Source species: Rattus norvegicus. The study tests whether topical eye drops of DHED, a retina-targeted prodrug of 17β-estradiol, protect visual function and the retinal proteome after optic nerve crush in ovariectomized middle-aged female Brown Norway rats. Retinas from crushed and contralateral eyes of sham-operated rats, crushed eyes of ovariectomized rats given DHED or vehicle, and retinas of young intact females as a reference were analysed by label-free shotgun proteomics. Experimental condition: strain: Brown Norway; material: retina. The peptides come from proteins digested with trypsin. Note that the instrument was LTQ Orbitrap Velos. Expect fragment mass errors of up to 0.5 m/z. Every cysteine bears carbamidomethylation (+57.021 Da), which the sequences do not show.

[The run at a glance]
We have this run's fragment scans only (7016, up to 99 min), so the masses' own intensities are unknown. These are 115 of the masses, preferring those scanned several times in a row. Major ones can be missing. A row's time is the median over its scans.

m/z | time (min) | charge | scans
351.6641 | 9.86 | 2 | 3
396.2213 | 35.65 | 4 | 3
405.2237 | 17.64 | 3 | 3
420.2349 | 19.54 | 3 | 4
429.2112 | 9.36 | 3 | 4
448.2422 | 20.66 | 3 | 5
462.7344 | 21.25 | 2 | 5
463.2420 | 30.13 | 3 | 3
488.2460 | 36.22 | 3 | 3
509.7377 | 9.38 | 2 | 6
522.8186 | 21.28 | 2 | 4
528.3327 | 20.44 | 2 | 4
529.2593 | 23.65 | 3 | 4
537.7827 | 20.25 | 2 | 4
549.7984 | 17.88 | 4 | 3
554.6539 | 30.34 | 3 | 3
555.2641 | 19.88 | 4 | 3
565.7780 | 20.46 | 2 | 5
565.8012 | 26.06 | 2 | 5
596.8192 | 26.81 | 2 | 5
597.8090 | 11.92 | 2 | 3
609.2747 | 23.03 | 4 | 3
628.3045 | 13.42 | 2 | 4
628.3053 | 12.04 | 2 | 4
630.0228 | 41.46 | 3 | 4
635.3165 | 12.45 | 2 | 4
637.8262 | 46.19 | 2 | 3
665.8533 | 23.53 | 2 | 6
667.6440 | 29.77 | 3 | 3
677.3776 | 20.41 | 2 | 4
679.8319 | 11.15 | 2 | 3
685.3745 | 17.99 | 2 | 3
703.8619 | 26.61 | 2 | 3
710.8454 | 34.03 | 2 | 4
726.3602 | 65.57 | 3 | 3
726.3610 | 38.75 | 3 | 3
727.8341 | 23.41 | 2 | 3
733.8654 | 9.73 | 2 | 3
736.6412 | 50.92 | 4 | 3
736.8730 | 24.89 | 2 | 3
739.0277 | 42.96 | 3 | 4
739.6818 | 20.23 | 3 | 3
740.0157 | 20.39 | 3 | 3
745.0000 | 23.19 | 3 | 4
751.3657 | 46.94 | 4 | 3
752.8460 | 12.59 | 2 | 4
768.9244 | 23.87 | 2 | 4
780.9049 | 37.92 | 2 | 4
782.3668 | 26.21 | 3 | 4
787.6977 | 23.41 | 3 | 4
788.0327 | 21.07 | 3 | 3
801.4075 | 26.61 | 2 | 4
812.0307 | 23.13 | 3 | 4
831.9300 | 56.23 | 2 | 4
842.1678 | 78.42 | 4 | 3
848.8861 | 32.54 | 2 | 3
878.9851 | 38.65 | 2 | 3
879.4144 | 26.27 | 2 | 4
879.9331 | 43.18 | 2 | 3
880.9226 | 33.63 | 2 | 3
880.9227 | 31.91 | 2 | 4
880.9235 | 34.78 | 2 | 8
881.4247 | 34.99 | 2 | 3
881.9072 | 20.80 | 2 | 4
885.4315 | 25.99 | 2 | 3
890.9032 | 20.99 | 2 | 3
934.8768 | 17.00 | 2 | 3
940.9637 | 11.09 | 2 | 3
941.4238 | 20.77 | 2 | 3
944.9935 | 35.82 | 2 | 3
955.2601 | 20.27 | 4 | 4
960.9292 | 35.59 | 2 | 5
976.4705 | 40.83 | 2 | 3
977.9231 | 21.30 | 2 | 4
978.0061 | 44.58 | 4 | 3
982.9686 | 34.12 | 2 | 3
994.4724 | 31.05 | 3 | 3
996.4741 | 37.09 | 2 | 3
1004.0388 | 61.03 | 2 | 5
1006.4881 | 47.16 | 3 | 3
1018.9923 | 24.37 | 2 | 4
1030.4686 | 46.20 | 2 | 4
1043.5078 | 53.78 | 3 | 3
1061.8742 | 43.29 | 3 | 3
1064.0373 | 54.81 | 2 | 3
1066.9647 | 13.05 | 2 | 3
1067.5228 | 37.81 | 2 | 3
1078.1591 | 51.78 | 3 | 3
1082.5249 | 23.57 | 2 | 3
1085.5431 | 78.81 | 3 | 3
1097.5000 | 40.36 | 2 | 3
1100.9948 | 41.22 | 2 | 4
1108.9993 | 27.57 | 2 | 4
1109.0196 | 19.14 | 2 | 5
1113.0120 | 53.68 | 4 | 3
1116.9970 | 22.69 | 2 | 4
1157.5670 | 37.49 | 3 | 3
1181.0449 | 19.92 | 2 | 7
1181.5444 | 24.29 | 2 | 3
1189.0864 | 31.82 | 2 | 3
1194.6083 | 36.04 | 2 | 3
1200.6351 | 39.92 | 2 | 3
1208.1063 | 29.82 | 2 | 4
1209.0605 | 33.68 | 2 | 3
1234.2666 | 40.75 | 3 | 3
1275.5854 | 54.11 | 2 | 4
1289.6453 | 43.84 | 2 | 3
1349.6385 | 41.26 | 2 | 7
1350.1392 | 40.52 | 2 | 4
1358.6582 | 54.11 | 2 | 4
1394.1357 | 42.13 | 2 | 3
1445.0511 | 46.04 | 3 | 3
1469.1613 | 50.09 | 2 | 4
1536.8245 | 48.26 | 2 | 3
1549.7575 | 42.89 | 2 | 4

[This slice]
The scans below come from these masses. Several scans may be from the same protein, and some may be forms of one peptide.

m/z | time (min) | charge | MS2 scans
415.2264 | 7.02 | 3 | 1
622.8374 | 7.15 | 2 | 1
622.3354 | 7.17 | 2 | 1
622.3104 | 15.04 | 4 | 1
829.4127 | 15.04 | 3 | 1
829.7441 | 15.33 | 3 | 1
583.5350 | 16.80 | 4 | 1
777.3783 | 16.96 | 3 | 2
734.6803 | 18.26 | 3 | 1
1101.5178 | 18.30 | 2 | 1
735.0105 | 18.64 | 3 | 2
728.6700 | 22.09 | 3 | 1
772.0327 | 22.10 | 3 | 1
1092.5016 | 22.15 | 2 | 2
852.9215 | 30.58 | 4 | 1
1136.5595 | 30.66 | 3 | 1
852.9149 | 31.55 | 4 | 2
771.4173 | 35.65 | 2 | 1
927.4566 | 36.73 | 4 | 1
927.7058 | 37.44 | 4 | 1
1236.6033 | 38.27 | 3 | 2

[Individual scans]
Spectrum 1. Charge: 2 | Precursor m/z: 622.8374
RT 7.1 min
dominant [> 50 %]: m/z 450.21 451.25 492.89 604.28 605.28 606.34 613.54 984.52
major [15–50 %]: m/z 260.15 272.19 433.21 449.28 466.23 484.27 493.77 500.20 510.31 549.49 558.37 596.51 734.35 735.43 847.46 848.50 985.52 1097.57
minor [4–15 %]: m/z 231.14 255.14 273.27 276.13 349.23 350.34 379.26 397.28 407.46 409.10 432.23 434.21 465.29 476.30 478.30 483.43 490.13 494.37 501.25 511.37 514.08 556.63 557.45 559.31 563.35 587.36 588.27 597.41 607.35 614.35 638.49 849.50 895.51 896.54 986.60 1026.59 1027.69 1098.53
Ion assignments: 349.23 is y3, 478.30 is y4, 606.34 is y5, 734.35 is y6, 847.46 is y7, 984.52 is y8, 492.89 is y8 2+, 260.15 is b2, 397.28 is b3, 510.31 is b4, 638.49 is b5, 895.51 is b7, 1026.59 is b8, 1097.57 is b9, 549.49 is b9 2+, 379.26 is b3-H2O, 613.54 is p-H2O 2+, 511.37 is b4 isotope, 607.35 is y5 isotope, 735.43 is y6 isotope, 848.50 is y7 isotope, 896.54 is b7 isotope, 985.52 is y8 isotope, 1027.69 is b8 isotope, 1098.53 is b9 isotope
Proposed peptide: MKHIKQEMAK at M+1
Confidence in the match: 0.99
From: Lengsin (Lgsn, Q7TT51)

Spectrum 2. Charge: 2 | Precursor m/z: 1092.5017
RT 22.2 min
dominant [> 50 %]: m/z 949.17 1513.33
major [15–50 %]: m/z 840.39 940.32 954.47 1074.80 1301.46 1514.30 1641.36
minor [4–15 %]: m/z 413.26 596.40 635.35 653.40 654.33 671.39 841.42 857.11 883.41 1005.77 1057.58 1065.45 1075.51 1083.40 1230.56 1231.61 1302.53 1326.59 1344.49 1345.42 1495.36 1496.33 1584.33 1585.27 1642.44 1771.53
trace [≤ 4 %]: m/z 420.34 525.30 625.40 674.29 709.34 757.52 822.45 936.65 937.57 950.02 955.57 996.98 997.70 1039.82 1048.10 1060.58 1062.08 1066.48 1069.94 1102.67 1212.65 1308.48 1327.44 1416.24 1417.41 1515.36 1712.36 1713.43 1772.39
Ion assignments: 413.26 is y3, 840.39 is y7, 1301.46 is y11, 757.52 is y13 2+, 857.11 is y16 2+, 949.17 is y18 2+, 671.39 is b8, 883.41 is b10, 1344.49 is b14, 822.45 is y7-H2O, 525.30 is b6-H2O, 653.40 is b8-H2O, 1065.45 is b12-H2O, 1326.59 is b14-H2O, 954.47 is y8 or b11, 1005.77 is y19 2+ or b20 2+, 1230.56 is y10 or b13, 841.42 is y7 isotope, 1302.53 is y11 isotope, 1327.44 is b14-H2O isotope, 1345.42 is b14 isotope
Proposed peptide: SSLPSAGAPDAEFNPNTDHTR
Confidence in the match: 0.99
From: Lengsin (Lgsn, Q7TT51)

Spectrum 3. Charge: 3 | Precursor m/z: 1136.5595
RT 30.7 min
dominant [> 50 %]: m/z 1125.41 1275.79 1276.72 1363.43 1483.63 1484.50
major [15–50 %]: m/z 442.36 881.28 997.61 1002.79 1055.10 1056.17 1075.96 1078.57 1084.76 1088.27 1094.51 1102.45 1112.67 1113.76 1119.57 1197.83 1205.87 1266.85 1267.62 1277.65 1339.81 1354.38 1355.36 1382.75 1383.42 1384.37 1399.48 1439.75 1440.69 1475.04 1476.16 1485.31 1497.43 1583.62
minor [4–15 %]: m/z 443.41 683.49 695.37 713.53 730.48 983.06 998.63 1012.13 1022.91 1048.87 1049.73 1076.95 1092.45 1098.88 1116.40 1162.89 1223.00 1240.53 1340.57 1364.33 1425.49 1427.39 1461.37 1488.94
Ion assignments: 442.36 is y4, 683.49 is y6, 997.61 is y9, 1112.67 is y10, 1240.53 is y11, 1119.57 is y19 2+, 1275.79 is y23 2+, 1339.81 is y24 2+, 1383.42 is y25 2+, 1439.75 is y26 2+, 1497.43 is y27 2+, 1583.62 is y29 2+, 1098.88 is y30 3+, 730.48 is b7, 1084.76 is b20 2+, 1363.43 is b25 2+, 1427.39 is b26 2+, 1483.63 is b27 2+, 983.06 is b18-H2O 2+, 1354.38 is b25-H2O 2+, 713.53 is y13 2+ or b7-NH3, 1055.10 is y18 2+ or b29 3+, 443.41 is y4 isotope, 998.63 is y9 isotope, 1113.76 is y10 isotope
Proposed peptide: NQTADLSKPGSAESWSWHNAKDAQDQIPVVK
Confidence in the match: 0.99
From: Lengsin (Lgsn, Q7TT51)

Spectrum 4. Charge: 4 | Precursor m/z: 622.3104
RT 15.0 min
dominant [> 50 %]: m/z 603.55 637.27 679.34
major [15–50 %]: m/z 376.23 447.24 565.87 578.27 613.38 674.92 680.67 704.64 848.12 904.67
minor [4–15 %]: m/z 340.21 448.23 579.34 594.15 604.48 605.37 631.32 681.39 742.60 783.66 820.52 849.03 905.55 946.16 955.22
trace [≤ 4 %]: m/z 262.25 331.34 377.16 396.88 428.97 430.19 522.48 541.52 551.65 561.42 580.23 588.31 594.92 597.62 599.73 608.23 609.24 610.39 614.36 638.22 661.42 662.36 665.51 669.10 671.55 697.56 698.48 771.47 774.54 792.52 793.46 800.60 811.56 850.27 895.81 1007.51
Ion assignments: 376.23 is y3, 447.24 is y4, 578.27 is y5, 679.34 is y6, 340.21 is y6 2+, 792.52 is y7, 820.52 is y15 2+, 613.38 is b5, 697.56 is b12 2+, 783.66 is b14 2+, 848.12 is b15 2+, 565.87 is b15 3+, 904.67 is b16 2+, 603.55 is b16 3+, 955.22 is b17 2+, 637.27 is b17 3+, 680.67 is b18 3+, 704.64 is b19 3+, 742.60 is b20 3+, 430.19 is y4-NH3, 674.92 is y13-H2O 2+ or b18-H2O 3+, 377.16 is y3 isotope, 448.23 is y4 isotope, 579.34 is y5 isotope, 614.36 is b5 isotope
Proposed peptide: RKVTKPHLCSADGDEITMANSR
Confidence in the match: 0.99
From: Lengsin (Lgsn, Q7TT51)

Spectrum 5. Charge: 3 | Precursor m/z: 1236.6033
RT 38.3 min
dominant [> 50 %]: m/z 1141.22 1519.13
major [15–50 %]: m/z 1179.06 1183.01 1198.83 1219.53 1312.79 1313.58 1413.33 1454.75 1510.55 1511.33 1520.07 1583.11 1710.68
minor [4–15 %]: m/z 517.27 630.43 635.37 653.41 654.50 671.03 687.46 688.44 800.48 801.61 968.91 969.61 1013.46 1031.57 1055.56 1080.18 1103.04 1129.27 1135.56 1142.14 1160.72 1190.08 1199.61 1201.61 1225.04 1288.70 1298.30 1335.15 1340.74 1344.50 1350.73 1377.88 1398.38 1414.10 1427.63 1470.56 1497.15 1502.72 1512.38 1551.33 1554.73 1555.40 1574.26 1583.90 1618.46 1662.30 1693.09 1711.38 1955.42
Relative to scan 2, the neutral mass is about 1523.80 Da heavier. Shared peaks include scan 2's b14. Moved by the same mass, divided by the ion's charge: scan 2's y13 2+ to 1519.13 (y27 2+ here), y18 2+ to 1710.68 (y32 2+ here).
Ion assignments: 687.46 is y6, 800.48 is y7, 1312.79 is y12, 1427.63 is y13, 968.91 is y17 2+, 1183.01 is y21 2+, 1377.88 is y24 2+, 1413.33 is y25 2+, 1519.13 is y27 2+, 1013.46 is y27 3+, 1554.73 is y28 2+, 1583.11 is y29 2+, 1662.30 is y31 2+, 1710.68 is y32 2+, 1344.50 is b14, 1198.83 is b23 2+, 1298.30 is b25 2+, 1398.38 is b27 2+, 1454.75 is b28 2+, 1574.26 is y29-H2O 2+, 653.41 is b8-H2O, 1225.04 is b24-H2O 2+, 1055.56 is a12, 1141.22 is b22 2+ or y32 3+, 1179.06 is y33 3+ or b34 3+, 688.44 is y6 isotope, 801.61 is y7 isotope
Proposed peptide: SSLPSAGAPDAEFNPNTDHTRDN[Deamidated]AQSLILPQLSSR
Confidence in the match: 0.70
Other candidates: SSLPSAGAPDAEFNPNTDHTRDNAQ[Deamidated]SLILPQLSSR, probability 0.20
Same sequence; the site is what is uncertain.
From: Lengsin (Lgsn, Q7TT51)

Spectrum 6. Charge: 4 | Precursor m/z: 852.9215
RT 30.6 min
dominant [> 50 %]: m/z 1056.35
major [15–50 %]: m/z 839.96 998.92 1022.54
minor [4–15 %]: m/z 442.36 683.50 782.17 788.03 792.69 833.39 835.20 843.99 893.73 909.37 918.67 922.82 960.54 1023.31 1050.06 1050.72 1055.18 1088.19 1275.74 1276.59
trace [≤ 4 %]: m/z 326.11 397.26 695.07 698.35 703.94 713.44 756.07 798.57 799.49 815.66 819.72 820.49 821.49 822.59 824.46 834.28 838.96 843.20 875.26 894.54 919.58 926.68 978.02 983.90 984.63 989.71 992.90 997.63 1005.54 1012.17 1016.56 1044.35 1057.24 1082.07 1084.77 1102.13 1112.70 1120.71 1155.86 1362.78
Ion assignments: 442.36 is y4, 683.50 is y6, 798.57 is y7, 926.68 is y8, 997.63 is y9, 1112.70 is y10, 918.67 is y16 2+, 1275.74 is y23 2+, 922.82 is y25 3+, 960.54 is y26 3+, 998.92 is y27 3+, 1022.54 is y28 3+, 1056.35 is y29 3+, 1084.77 is b20 2+, 1050.06 is y29-H2O 3+
Proposed peptide: NQTADLSKPGSAESWSWHNAKDAQDQIPVVK at M+1
Confidence in the match: 0.99
From: Lengsin (Lgsn, Q7TT51)

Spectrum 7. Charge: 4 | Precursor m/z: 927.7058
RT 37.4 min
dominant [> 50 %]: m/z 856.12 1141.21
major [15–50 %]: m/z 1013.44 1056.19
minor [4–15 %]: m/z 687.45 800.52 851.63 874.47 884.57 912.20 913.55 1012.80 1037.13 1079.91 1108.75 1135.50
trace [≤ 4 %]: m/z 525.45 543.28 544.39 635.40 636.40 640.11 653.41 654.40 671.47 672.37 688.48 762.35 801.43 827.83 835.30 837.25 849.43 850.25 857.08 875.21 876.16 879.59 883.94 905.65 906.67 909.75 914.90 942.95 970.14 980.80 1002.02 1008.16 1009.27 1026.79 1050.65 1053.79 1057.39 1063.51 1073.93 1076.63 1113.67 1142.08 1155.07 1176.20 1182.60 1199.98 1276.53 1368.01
Ion assignments: 687.45 is y6, 800.52 is y7, 913.55 is y8, 671.47 is b8, 1141.21 is b22 2+, 653.41 is b8-H2O, 654.40 is b8-H2O isotope, 672.37 is b8 isotope, 688.48 is y6 isotope, 801.43 is y7 isotope
Proposed peptide: SSLPSAGAPDAEFNPNTDHTRDNAQSLILPQLSSR at M+1
Confidence in the match: 0.60
Other candidates: SSLPSAGAPDAEFNPN[Deamidated]TDHTRDNAQSLILPQLSSR, probability 0.15
A deamidated peptide is hard to tell from a heavier isotope of the unmodified one.
From: Lengsin (Lgsn, Q7TT51), if the peptide is right

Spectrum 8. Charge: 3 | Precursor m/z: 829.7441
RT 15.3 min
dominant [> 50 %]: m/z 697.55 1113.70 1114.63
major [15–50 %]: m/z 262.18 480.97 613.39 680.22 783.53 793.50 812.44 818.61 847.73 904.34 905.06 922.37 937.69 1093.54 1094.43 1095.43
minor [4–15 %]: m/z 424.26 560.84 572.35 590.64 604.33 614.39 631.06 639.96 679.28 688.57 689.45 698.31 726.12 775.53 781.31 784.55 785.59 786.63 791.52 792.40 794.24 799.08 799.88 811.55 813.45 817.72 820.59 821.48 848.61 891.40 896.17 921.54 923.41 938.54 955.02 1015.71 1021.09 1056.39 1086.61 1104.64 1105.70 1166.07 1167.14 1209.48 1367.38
Compared with scan 4, this peptide measures about 1.00 Da heavier. The peaks in common include scan 4's b5, b12 2+, b14 2+ and b17 2+.
Ion assignments: 262.18 is y2, 680.22 is y6, 793.50 is y7, 922.37 is y8, 1094.43 is y10, 1209.48 is y11, 937.69 is y17 2+, 1166.07 is y21 2+, 613.39 is b5, 424.26 is b7 2+, 480.97 is b8 2+, 560.84 is b9 2+, 604.33 is b10 2+, 639.96 is b11 2+, 697.55 is b12 2+, 726.12 is b13 2+, 783.53 is b14 2+, 955.02 is b17 2+, 1056.39 is b19 2+, 1113.70 is b20 2+, 688.57 is b12-H2O 2+, 1104.64 is b20-H2O 2+, 904.34 is b16 2+ or y8-H2O, 614.39 is b5 isotope, 923.41 is y8 isotope, 1095.43 is y10 isotope
Proposed peptide: RKVTKPHLCSADGDEITMAN[Deamidated]SR
Confidence in the match: 0.95
From: Lengsin (Lgsn, Q7TT51)

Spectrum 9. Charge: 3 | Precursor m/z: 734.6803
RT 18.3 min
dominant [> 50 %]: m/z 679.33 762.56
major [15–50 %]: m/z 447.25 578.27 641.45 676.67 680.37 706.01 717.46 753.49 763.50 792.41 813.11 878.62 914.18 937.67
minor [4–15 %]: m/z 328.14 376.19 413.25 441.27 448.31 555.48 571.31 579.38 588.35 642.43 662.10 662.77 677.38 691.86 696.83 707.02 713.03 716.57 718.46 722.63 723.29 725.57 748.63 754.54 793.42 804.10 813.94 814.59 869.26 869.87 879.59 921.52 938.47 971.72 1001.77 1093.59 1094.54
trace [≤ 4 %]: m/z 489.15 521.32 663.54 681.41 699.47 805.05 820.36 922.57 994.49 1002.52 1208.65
Relative to scan 4, this peptide measures about 284.19 Da lighter. Recurring here: that scan's y3, y4, y5, y6, y7 and y15 2+. Moved by the same mass, divided by the ion's charge: scan 4's b12 2+ to 555.48 (b10 2+ here), b14 2+ to 641.45 (b12 2+ here), b15 2+ to 706.01 (b13 2+ here), b16 2+ to 762.56 (b14 2+ here), b17 2+ to 813.11 (b15 2+ here).
Ion assignments: 376.19 is y3, 447.25 is y4, 578.27 is y5, 679.33 is y6, 792.41 is y7, 921.52 is y8, 1093.59 is y10, 1208.65 is y11, 820.36 is y15 2+, 937.67 is y17 2+, 1001.77 is y18 2+, 994.49 is b9, 555.48 is b10 2+, 641.45 is b12 2+, 706.01 is b13 2+, 762.56 is b14 2+, 813.11 is b15 2+, 878.62 is b16 2+, 914.18 is b17 2+, 696.83 is b13-H2O 2+, 753.49 is b14-H2O 2+, 804.10 is b15-H2O 2+, 448.31 is y4 isotope, 579.38 is y5 isotope, 680.37 is y6 isotope, 793.42 is y7 isotope, 922.57 is y8 isotope, 1094.54 is y10 isotope
Proposed peptide: VTKPHLCSADGDEITMANSR
Confidence in the match: 0.99
From: Lengsin (Lgsn, Q7TT51)

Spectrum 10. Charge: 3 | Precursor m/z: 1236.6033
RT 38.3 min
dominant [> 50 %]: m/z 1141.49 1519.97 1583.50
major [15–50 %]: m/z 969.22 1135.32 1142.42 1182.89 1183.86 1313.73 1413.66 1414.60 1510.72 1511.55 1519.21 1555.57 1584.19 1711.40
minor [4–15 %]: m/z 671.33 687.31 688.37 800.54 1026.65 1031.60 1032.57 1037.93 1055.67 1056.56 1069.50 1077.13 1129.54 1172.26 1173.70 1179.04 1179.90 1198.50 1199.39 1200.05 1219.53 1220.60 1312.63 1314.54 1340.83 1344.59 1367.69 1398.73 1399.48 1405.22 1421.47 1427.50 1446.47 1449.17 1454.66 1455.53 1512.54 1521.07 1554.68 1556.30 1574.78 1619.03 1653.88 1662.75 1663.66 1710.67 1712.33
Compared with scan 2, the neutral mass is about 1523.80 Da heavier. Recurring here: scan 2's b8 and b14. Shifted by that mass, divided by the ion's charge: scan 2's y13 2+ to 1519.21 (y27 2+ here), y16 2+ to 1619.03 (y30 2+ here), y18 2+ to 1710.67 (y32 2+ here).
Ion assignments: 687.31 is y6, 800.54 is y7, 1312.63 is y12, 1427.50 is y13, 969.22 is y17 2+, 1077.13 is y19 2+, 1182.89 is y21 2+, 1413.66 is y25 2+, 1519.21 is y27 2+, 1554.68 is y28 2+, 1583.50 is y29 2+, 1619.03 is y30 2+, 1662.75 is y31 2+, 1710.67 is y32 2+, 671.33 is b8, 1344.59 is b14, 1555.57 is b16, 1141.49 is b22 2+, 1198.50 is b23 2+, 1454.66 is b28 2+, 1511.55 is b29 2+
Proposed peptide: SSLPSAGAPDAEFNPNTDHTRDN[Deamidated]AQSLILPQLSSR
Confidence in the match: 0.75
Other candidates: SSLPSAGAPDAEFNPNTDHTRDNAQ[Deamidated]SLILPQLSSR, probability 0.10
Same sequence; the site is what is uncertain.
From: Lengsin (Lgsn, Q7TT51)

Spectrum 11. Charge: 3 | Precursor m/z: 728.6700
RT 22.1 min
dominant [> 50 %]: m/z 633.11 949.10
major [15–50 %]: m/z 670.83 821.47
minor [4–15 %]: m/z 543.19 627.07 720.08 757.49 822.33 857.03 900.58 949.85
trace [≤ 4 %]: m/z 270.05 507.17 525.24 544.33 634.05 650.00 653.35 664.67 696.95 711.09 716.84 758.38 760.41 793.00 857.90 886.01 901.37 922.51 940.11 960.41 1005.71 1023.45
The same neutral mass as scan 2, in a different charge state and at about the same time. The peaks in common include that scan's y13 2+, y16 2+ and y18 2+.
Ion assignments: 757.49 is y13 2+, 793.00 is y14 2+, 821.47 is y15 2+, 857.03 is y16 2+, 900.58 is y17 2+, 949.10 is y18 2+, 633.11 is y18 3+, 670.83 is y19 3+, 543.19 is b6, 940.11 is y18-H2O 2+, 270.05 is b3-H2O, 525.24 is b6-H2O, 544.33 is b6 isotope
Proposed peptide: SSLPSAGAPDAEFNPNTDHTR
Confidence in the match: 0.90
From: Lengsin (Lgsn, Q7TT51)

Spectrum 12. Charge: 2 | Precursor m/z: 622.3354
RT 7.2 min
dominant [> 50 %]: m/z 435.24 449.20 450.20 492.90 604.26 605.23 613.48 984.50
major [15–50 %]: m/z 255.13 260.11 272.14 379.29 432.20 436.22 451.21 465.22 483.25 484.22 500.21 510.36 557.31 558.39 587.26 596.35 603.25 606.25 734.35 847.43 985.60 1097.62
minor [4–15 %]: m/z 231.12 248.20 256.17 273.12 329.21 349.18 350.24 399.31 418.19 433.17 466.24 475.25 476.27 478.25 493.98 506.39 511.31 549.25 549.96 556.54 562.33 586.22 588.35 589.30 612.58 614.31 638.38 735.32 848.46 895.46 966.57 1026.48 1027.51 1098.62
Ion assignments: 349.18 is y3, 478.25 is y4, 606.25 is y5, 734.35 is y6, 847.43 is y7, 984.50 is y8, 492.90 is y8 2+, 557.31 is y9 2+, 260.11 is b2, 510.36 is b4, 638.38 is b5, 895.46 is b7, 1026.48 is b8, 1097.62 is b9, 549.25 is b9 2+, 966.57 is y8-H2O, 379.29 is b3-H2O, 613.48 is p-H2O 2+, 511.31 is b4 isotope, 735.32 is y6 isotope, 848.46 is y7 isotope, 985.60 is y8 isotope, 1098.62 is b9 isotope
Proposed peptide: MKHIKQEMAK
Confidence in the match: 0.99
From: Lengsin (Lgsn, Q7TT51)

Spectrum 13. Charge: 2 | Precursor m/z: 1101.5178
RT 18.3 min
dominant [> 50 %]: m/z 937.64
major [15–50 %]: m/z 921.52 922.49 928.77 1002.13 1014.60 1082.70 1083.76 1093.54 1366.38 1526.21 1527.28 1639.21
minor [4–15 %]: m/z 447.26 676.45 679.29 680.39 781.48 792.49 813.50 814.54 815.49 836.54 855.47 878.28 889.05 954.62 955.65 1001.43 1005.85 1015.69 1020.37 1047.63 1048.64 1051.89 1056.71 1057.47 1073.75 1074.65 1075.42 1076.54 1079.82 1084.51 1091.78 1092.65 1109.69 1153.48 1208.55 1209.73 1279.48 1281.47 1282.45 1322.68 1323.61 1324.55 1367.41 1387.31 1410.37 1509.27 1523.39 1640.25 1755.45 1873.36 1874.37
The same neutral mass as scan 9, in a different charge state and at about the same time. Recurring here: scan 9's y4, y6, y7, y8, y10, y11, y17 2+ and y18 2+.
Ion assignments: 447.26 is y4, 679.29 is y6, 792.49 is y7, 921.52 is y8, 1093.54 is y10, 1208.55 is y11, 1279.48 is y12, 1366.38 is y13, 889.05 is y16 2+, 937.64 is y17 2+, 1001.43 is y18 2+, 1051.89 is y19 2+, 676.45 is b6, 836.54 is b7, 1281.47 is b12, 1410.37 is b13, 878.28 is b16 2+, 1014.60 is b19 2+, 680.39 is y6 isotope, 922.49 is y8 isotope, 1209.73 is y11 isotope, 1282.45 is b12 isotope, 1367.41 is y13 isotope
Proposed peptide: VTKPHLCSADGDEITMANSR
Confidence in the match: 0.99
From: Lengsin (Lgsn, Q7TT51)

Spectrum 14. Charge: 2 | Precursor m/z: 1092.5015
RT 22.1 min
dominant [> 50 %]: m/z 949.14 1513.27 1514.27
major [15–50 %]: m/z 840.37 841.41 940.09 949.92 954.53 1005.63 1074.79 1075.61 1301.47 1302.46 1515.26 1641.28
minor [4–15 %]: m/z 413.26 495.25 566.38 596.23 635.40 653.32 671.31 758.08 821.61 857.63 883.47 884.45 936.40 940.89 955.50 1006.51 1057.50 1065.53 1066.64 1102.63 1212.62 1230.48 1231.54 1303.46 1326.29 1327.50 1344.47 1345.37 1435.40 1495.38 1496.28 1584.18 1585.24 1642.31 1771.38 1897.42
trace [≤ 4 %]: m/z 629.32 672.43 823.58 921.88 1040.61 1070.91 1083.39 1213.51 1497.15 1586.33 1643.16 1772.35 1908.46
Same precursor as scan 2 and at about the same time. The peaks in common include that scan's b8, b10, b14, y3, y7, y11 and y18 2+.
Ion assignments: 413.26 is y3, 629.32 is y5, 840.37 is y7, 1301.47 is y11, 1513.27 is y13, 949.14 is y18 2+, 671.31 is b8, 883.47 is b10, 1344.47 is b14, 940.09 is y18-H2O 2+, 653.32 is b8-H2O, 1065.53 is b12-H2O, 1327.50 is b14-NH3, 954.53 is y8 or b11, 1005.63 is y19 2+ or b20 2+, 1230.48 is y10 or b13, 672.43 is b8 isotope, 841.41 is y7 isotope, 884.45 is b10 isotope, 1302.46 is y11 isotope, 1345.37 is b14 isotope, 1514.27 is y13 isotope
Proposed peptide: SSLPSAGAPDAEFNPNTDHTR
Confidence in the match: 0.99
From: Lengsin (Lgsn, Q7TT51)

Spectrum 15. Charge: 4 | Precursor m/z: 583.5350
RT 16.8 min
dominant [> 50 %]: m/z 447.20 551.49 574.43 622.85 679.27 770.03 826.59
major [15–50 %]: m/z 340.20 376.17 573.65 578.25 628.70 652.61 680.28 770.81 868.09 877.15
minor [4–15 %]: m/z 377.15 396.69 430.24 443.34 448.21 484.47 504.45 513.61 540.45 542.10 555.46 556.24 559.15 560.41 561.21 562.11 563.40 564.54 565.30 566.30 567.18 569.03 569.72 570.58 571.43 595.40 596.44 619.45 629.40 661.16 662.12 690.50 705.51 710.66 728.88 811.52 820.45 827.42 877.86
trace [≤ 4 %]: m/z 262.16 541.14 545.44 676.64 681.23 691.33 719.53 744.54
Ion assignments: 262.16 is y2, 376.17 is y3, 447.20 is y4, 578.25 is y5, 679.27 is y6, 340.20 is y6 2+, 820.45 is y15 2+, 705.51 is b13 2+, 770.03 is b14 2+, 826.59 is b15 2+, 551.49 is b15 3+, 877.15 is b16 2+, 652.61 is b18 3+, 690.50 is b19 3+, 561.21 is y5-NH3, 868.09 is b16-H2O 2+, 377.15 is y3 isotope, 448.21 is y4 isotope, 680.28 is y6 isotope
Proposed peptide: KVTKPHLCSADGDEITMANSR at M+1
Confidence in the match: 0.99
From: Lengsin (Lgsn, Q7TT51)

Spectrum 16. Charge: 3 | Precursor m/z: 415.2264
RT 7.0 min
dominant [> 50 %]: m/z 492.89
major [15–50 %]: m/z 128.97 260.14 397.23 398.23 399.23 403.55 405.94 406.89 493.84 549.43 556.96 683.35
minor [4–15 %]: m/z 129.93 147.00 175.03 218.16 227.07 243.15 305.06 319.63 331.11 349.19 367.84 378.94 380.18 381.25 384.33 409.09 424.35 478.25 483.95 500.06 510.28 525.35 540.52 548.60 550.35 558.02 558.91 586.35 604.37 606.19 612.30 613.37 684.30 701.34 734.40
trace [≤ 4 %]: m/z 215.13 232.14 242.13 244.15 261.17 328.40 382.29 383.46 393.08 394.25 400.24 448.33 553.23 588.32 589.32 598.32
The same neutral mass as scan 12, at another charge and at about the same time. The peaks in common include that scan's b4, b9 2+, y3, y4, y5, y6, y8 2+ and y9 2+.
Ion assignments: 147.00 is y1, 218.16 is y2, 349.19 is y3, 175.03 is y3 2+, 478.25 is y4, 606.19 is y5, 734.40 is y6, 492.89 is y8 2+, 556.96 is y9 2+, 260.14 is b2, 397.23 is b3, 510.28 is b4, 319.63 is b5 2+, 549.43 is b9 2+, 128.97 is y1-H2O, 242.13 is b2-H2O, 232.14 is a2
Proposed peptide: MKHIKQEMAK
Confidence in the match: 0.99
From: Lengsin (Lgsn, Q7TT51)

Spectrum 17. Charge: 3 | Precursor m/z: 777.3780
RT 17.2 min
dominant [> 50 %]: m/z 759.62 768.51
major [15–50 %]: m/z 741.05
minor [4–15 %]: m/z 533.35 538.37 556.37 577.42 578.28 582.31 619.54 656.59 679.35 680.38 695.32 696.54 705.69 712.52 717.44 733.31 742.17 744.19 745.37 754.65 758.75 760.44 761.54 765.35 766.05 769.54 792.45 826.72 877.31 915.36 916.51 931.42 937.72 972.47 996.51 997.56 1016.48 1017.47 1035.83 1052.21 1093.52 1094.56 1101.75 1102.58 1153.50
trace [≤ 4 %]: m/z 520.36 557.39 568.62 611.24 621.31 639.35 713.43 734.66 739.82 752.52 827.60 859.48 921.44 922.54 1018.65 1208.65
Relative to scan 13, the neutral mass is about 128.09 Da heavier. Recurring here: scan 13's y6, y7, y8, y10, y11, y17 2+ and y19 2+.
Ion assignments: 578.28 is y5, 679.35 is y6, 792.45 is y7, 921.44 is y8, 1093.52 is y10, 1208.65 is y11, 937.72 is y17 2+, 1052.21 is y19 2+, 619.54 is b11 2+, 826.72 is b15 2+, 680.38 is y6 isotope, 1094.56 is y10 isotope
Proposed peptide: KVTKPHLCSADGDEITMANSR
Confidence in the match: 0.90
From: Lengsin (Lgsn, Q7TT51)

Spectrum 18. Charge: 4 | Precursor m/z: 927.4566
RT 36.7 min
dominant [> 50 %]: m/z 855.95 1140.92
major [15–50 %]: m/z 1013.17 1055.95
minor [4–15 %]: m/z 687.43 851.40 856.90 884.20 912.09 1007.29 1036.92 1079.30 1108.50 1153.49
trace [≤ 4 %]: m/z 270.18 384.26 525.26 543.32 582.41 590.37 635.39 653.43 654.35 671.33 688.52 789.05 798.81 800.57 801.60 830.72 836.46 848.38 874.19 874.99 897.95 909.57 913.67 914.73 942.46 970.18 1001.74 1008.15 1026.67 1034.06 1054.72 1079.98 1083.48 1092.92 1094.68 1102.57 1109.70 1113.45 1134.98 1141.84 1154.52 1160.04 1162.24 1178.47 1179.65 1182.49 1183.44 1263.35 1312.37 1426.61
Ion assignments: 687.43 is y6, 800.57 is y7, 913.67 is y8, 1013.17 is y27 3+, 1036.92 is y28 3+, 1055.95 is y29 3+, 1079.30 is y30 3+, 1108.50 is y31 3+, 543.32 is b6, 671.33 is b8, 970.18 is b28 3+, 525.26 is b6-H2O, 653.43 is b8-H2O, 1140.92 is y32 3+ or b22 2+, 654.35 is b8-H2O isotope, 688.52 is y6 isotope, 801.60 is y7 isotope
Proposed peptide: SSLPSAGAPDAEFNPNTDHTRDNAQSLILPQLSSR
Confidence in the match: 0.99
From: Lengsin (Lgsn, Q7TT51)

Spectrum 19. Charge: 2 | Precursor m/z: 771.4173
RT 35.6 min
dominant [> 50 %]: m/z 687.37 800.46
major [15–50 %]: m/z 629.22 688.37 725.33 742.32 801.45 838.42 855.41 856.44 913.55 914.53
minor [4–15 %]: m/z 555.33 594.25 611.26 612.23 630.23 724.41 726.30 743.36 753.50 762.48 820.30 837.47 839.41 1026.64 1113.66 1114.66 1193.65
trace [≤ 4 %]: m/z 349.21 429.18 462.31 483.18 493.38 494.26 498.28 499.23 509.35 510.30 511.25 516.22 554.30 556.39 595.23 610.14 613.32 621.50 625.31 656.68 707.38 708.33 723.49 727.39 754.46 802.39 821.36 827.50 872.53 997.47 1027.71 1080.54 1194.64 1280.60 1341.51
Compared with scan 18, this peptide measures about 2164.98 Da lighter. Shared peaks include scan 18's y6, y7 and y8.
Ion assignments: 349.21 is y3, 462.31 is y4, 687.37 is y6, 800.46 is y7, 913.55 is y8, 1026.64 is y9, 1113.66 is y10, 621.50 is y11 2+, 429.18 is b4, 516.22 is b5, 629.22 is b6, 742.32 is b7, 855.41 is b8, 1080.54 is b10, 1193.65 is b11, 1280.60 is b12, 611.26 is b6-H2O, 612.23 is b6-NH3, 724.41 is b7-H2O, 725.33 is b7-NH3, 837.47 is b8-H2O, 838.42 is b8-NH3, 762.48 is p-H2O 2+, 613.32 is b6-NH3 isotope, 630.23 is b6 isotope, 688.37 is y6 isotope, 726.30 is b7-NH3 isotope, 743.36 is b7 isotope, 801.45 is y7 isotope, 839.41 is b8-NH3 isotope, 856.44 is b8 isotope, 914.53 is y8 isotope, 1027.71 is y9 isotope, 1114.66 is y10 isotope, 1194.64 is b11 isotope
Proposed peptide: DNAQSLILPQLSSR
Confidence in the match: 0.99
From: Lengsin (Lgsn, Q7TT51)

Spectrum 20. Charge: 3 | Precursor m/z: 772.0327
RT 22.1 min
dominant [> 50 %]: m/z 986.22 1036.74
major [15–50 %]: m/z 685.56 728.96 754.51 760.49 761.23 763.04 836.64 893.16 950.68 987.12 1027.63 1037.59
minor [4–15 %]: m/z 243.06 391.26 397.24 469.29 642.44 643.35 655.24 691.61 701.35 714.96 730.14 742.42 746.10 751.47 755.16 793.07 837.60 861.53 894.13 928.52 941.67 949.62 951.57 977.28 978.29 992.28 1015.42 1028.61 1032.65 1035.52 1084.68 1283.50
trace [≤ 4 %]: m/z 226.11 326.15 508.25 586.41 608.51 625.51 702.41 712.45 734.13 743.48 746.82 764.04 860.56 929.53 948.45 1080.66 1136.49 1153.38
Compared with scan 3, this peptide measures about 1093.58 Da lighter. Shared peaks include scan 3's b20 2+. Moved by the same mass, divided by the ion's charge: that scan's y23 2+ to 728.96 (y13 2+ here), y24 2+ to 793.07 (y14 2+ here), y25 2+ to 836.64 (y15 2+ here), y26 2+ to 893.16 (y16 2+ here), y27 2+ to 950.68 (y17 2+ here).
Ion assignments: 469.29 is y4, 655.24 is y5, 742.42 is y6, 928.52 is y7, 1015.42 is y8, 508.25 is y8 2+, 608.51 is y10 2+, 728.96 is y13 2+, 793.07 is y14 2+, 836.64 is y15 2+, 893.16 is y16 2+, 950.68 is y17 2+, 986.22 is y18 2+, 1036.74 is y19 2+, 243.06 is b2, 1084.68 is b20 2+, 1027.63 is y19-H2O 2+, 226.11 is b2-NH3, 326.15 is b3-H2O, 397.24 is b4-H2O, 743.48 is y6 isotope, 929.53 is y7 isotope
Proposed peptide: NQTADLSKPGSAESWSWHNAK
Confidence in the match: 0.99
From: Lengsin (Lgsn, Q7TT51)

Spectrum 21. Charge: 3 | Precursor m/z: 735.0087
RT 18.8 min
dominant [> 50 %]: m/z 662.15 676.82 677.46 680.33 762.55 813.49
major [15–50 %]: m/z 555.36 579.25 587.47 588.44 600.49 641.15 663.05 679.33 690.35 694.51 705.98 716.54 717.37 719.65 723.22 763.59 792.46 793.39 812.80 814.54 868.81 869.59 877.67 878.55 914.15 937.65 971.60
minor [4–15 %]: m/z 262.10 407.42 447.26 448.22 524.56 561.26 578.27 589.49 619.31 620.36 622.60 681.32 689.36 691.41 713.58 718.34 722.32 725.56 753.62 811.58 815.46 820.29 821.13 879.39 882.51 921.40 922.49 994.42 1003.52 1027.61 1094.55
Against scan 9, the neutral mass is about 0.99 Da heavier. Recurring here: that scan's b9, b10 2+, b13 2+, b14 2+, b16 2+ and b17 2+.
Ion assignments: 262.10 is y2, 579.25 is y5, 680.33 is y6, 793.39 is y7, 922.49 is y8, 1094.55 is y10, 821.13 is y15 2+, 994.42 is b9, 555.36 is b10 2+, 705.98 is b13 2+, 762.55 is b14 2+, 878.55 is b16 2+, 914.15 is b17 2+, 971.60 is b18 2+, 561.26 is y5-H2O, 869.59 is b16-H2O 2+, 641.15 is y12 2+ or b12 2+, 681.32 is y6 isotope
Proposed peptide: VTKPHLCSADGDEITMAN[Deamidated]SR
Confidence in the match: 0.95
From: Lengsin (Lgsn, Q7TT51)

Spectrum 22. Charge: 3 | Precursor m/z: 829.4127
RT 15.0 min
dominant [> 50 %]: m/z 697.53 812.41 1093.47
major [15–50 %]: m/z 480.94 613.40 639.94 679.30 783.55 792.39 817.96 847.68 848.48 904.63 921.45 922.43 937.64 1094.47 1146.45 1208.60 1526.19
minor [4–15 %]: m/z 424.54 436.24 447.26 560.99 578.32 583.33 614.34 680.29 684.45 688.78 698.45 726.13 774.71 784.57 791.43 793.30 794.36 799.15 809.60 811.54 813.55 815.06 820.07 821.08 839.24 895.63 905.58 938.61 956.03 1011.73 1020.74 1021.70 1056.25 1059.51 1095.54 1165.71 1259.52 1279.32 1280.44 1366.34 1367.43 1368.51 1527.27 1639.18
The same neutral mass as scan 4, in a different charge state and at about the same time. Recurring here: that scan's b5, b12 2+, b14 2+, b16 2+, y4, y5, y6 and y7.
Ion assignments: 447.26 is y4, 578.32 is y5, 679.30 is y6, 792.39 is y7, 921.45 is y8, 1093.47 is y10, 1208.60 is y11, 937.64 is y17 2+, 1165.71 is y21 2+, 613.40 is b5, 424.54 is b7 2+, 480.94 is b8 2+, 560.99 is b9 2+, 639.94 is b11 2+, 697.53 is b12 2+, 726.13 is b13 2+, 783.55 is b14 2+, 904.63 is b16 2+, 1020.74 is b18 2+, 1056.25 is b19 2+, 811.54 is y15-H2O 2+, 895.63 is b16-H2O 2+, 1011.73 is b18-H2O 2+, 847.68 is b7 or b15 2+, 614.34 is b5 isotope, 680.29 is y6 isotope, 922.43 is y8 isotope, 1094.47 is y10 isotope
Proposed peptide: RKVTKPHLCSADGDEITMANSR
Confidence in the match: 0.99
From: Lengsin (Lgsn, Q7TT51)

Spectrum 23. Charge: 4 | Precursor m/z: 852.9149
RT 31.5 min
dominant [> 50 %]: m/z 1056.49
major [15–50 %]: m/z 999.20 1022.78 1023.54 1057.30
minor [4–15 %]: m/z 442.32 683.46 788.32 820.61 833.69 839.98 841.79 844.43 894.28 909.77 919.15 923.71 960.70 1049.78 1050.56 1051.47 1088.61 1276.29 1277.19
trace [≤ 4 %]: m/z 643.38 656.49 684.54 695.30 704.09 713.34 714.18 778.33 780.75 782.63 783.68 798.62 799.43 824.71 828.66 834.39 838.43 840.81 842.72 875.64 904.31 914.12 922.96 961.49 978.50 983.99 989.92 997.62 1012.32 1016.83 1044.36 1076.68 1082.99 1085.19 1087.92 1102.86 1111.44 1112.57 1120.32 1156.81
Compared with scan 3, the neutral mass is about 0.97 Da heavier. Recurring here: scan 3's y4, y6, y9 and y10.
Ion assignments: 442.32 is y4, 683.46 is y6, 997.62 is y9, 1112.57 is y10, 875.64 is y15 2+, 919.15 is y16 2+, 1276.29 is y23 2+, 999.20 is y27 3+, 1022.78 is y28 3+, 1056.49 is y29 3+, 643.38 is b6, 909.77 is b25 3+ or y16-H2O 2+, 1050.56 is y29-H2O 3+ or y29-NH3 3+, 684.54 is y6 isotope
Proposed peptide: NQTADLSKPGSAESWSWHN[Deamidated]AKDAQDQIPVVK
Confidence in the match: 0.90
From: Lengsin (Lgsn, Q7TT51)

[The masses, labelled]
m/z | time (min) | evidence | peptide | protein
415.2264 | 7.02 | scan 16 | MKHIKQEMAK | Lgsn
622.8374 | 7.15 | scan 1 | MKHIKQEMAK at M+1 | Lgsn
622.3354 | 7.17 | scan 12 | MKHIKQEMAK | Lgsn
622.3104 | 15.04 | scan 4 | RKVTKPHLCSADGDEITMANSR | Lgsn
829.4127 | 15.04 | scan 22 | RKVTKPHLCSADGDEITMANSR | Lgsn
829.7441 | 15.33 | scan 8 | RKVTKPHLCSADGDEITMAN[Deamidated]SR | Lgsn
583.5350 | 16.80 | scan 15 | KVTKPHLCSADGDEITMANSR at M+1 | Lgsn
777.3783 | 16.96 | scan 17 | KVTKPHLCSADGDEITMANSR | Lgsn
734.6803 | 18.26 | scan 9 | VTKPHLCSADGDEITMANSR | Lgsn
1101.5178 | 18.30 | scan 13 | VTKPHLCSADGDEITMANSR | Lgsn
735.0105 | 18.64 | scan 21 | VTKPHLCSADGDEITMAN[Deamidated]SR | Lgsn
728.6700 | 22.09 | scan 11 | SSLPSAGAPDAEFNPNTDHTR | Lgsn
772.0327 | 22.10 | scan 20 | NQTADLSKPGSAESWSWHNAK | Lgsn
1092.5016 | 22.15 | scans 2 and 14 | SSLPSAGAPDAEFNPNTDHTR | Lgsn
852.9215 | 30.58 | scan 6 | NQTADLSKPGSAESWSWHNAKDAQDQIPVVK at M+1 | Lgsn
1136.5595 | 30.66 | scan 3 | NQTADLSKPGSAESWSWHNAKDAQDQIPVVK | Lgsn
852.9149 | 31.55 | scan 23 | NQTADLSKPGSAESWSWHN[Deamidated]AKDAQDQIPVVK | Lgsn
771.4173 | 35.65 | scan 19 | DNAQSLILPQLSSR | Lgsn
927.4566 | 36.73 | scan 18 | SSLPSAGAPDAEFNPNTDHTRDNAQSLILPQLSSR | Lgsn
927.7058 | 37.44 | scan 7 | SSLPSAGAPDAEFNPNTDHTRDNAQSLILPQLSSR at M+1 (uncertain) | Lgsn, if the peptide is right
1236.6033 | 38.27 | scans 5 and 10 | SSLPSAGAPDAEFNPNTDHTRDN[Deamidated]AQSLILPQLSSR (site uncertain) | Lgsn

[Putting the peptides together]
- Scans 1, 2, 3, 4, 5, 6, 8, 9, 10, 11, 12, 13, 14, 15, 16, 17, 18, 19, 20, 21, 22 and 23: 9 peptides of Lengsin (Lgsn, Q7TT51). These scans cover residues 33-54 and 59-134 of its 561 residues. Scan 7 may belong here too.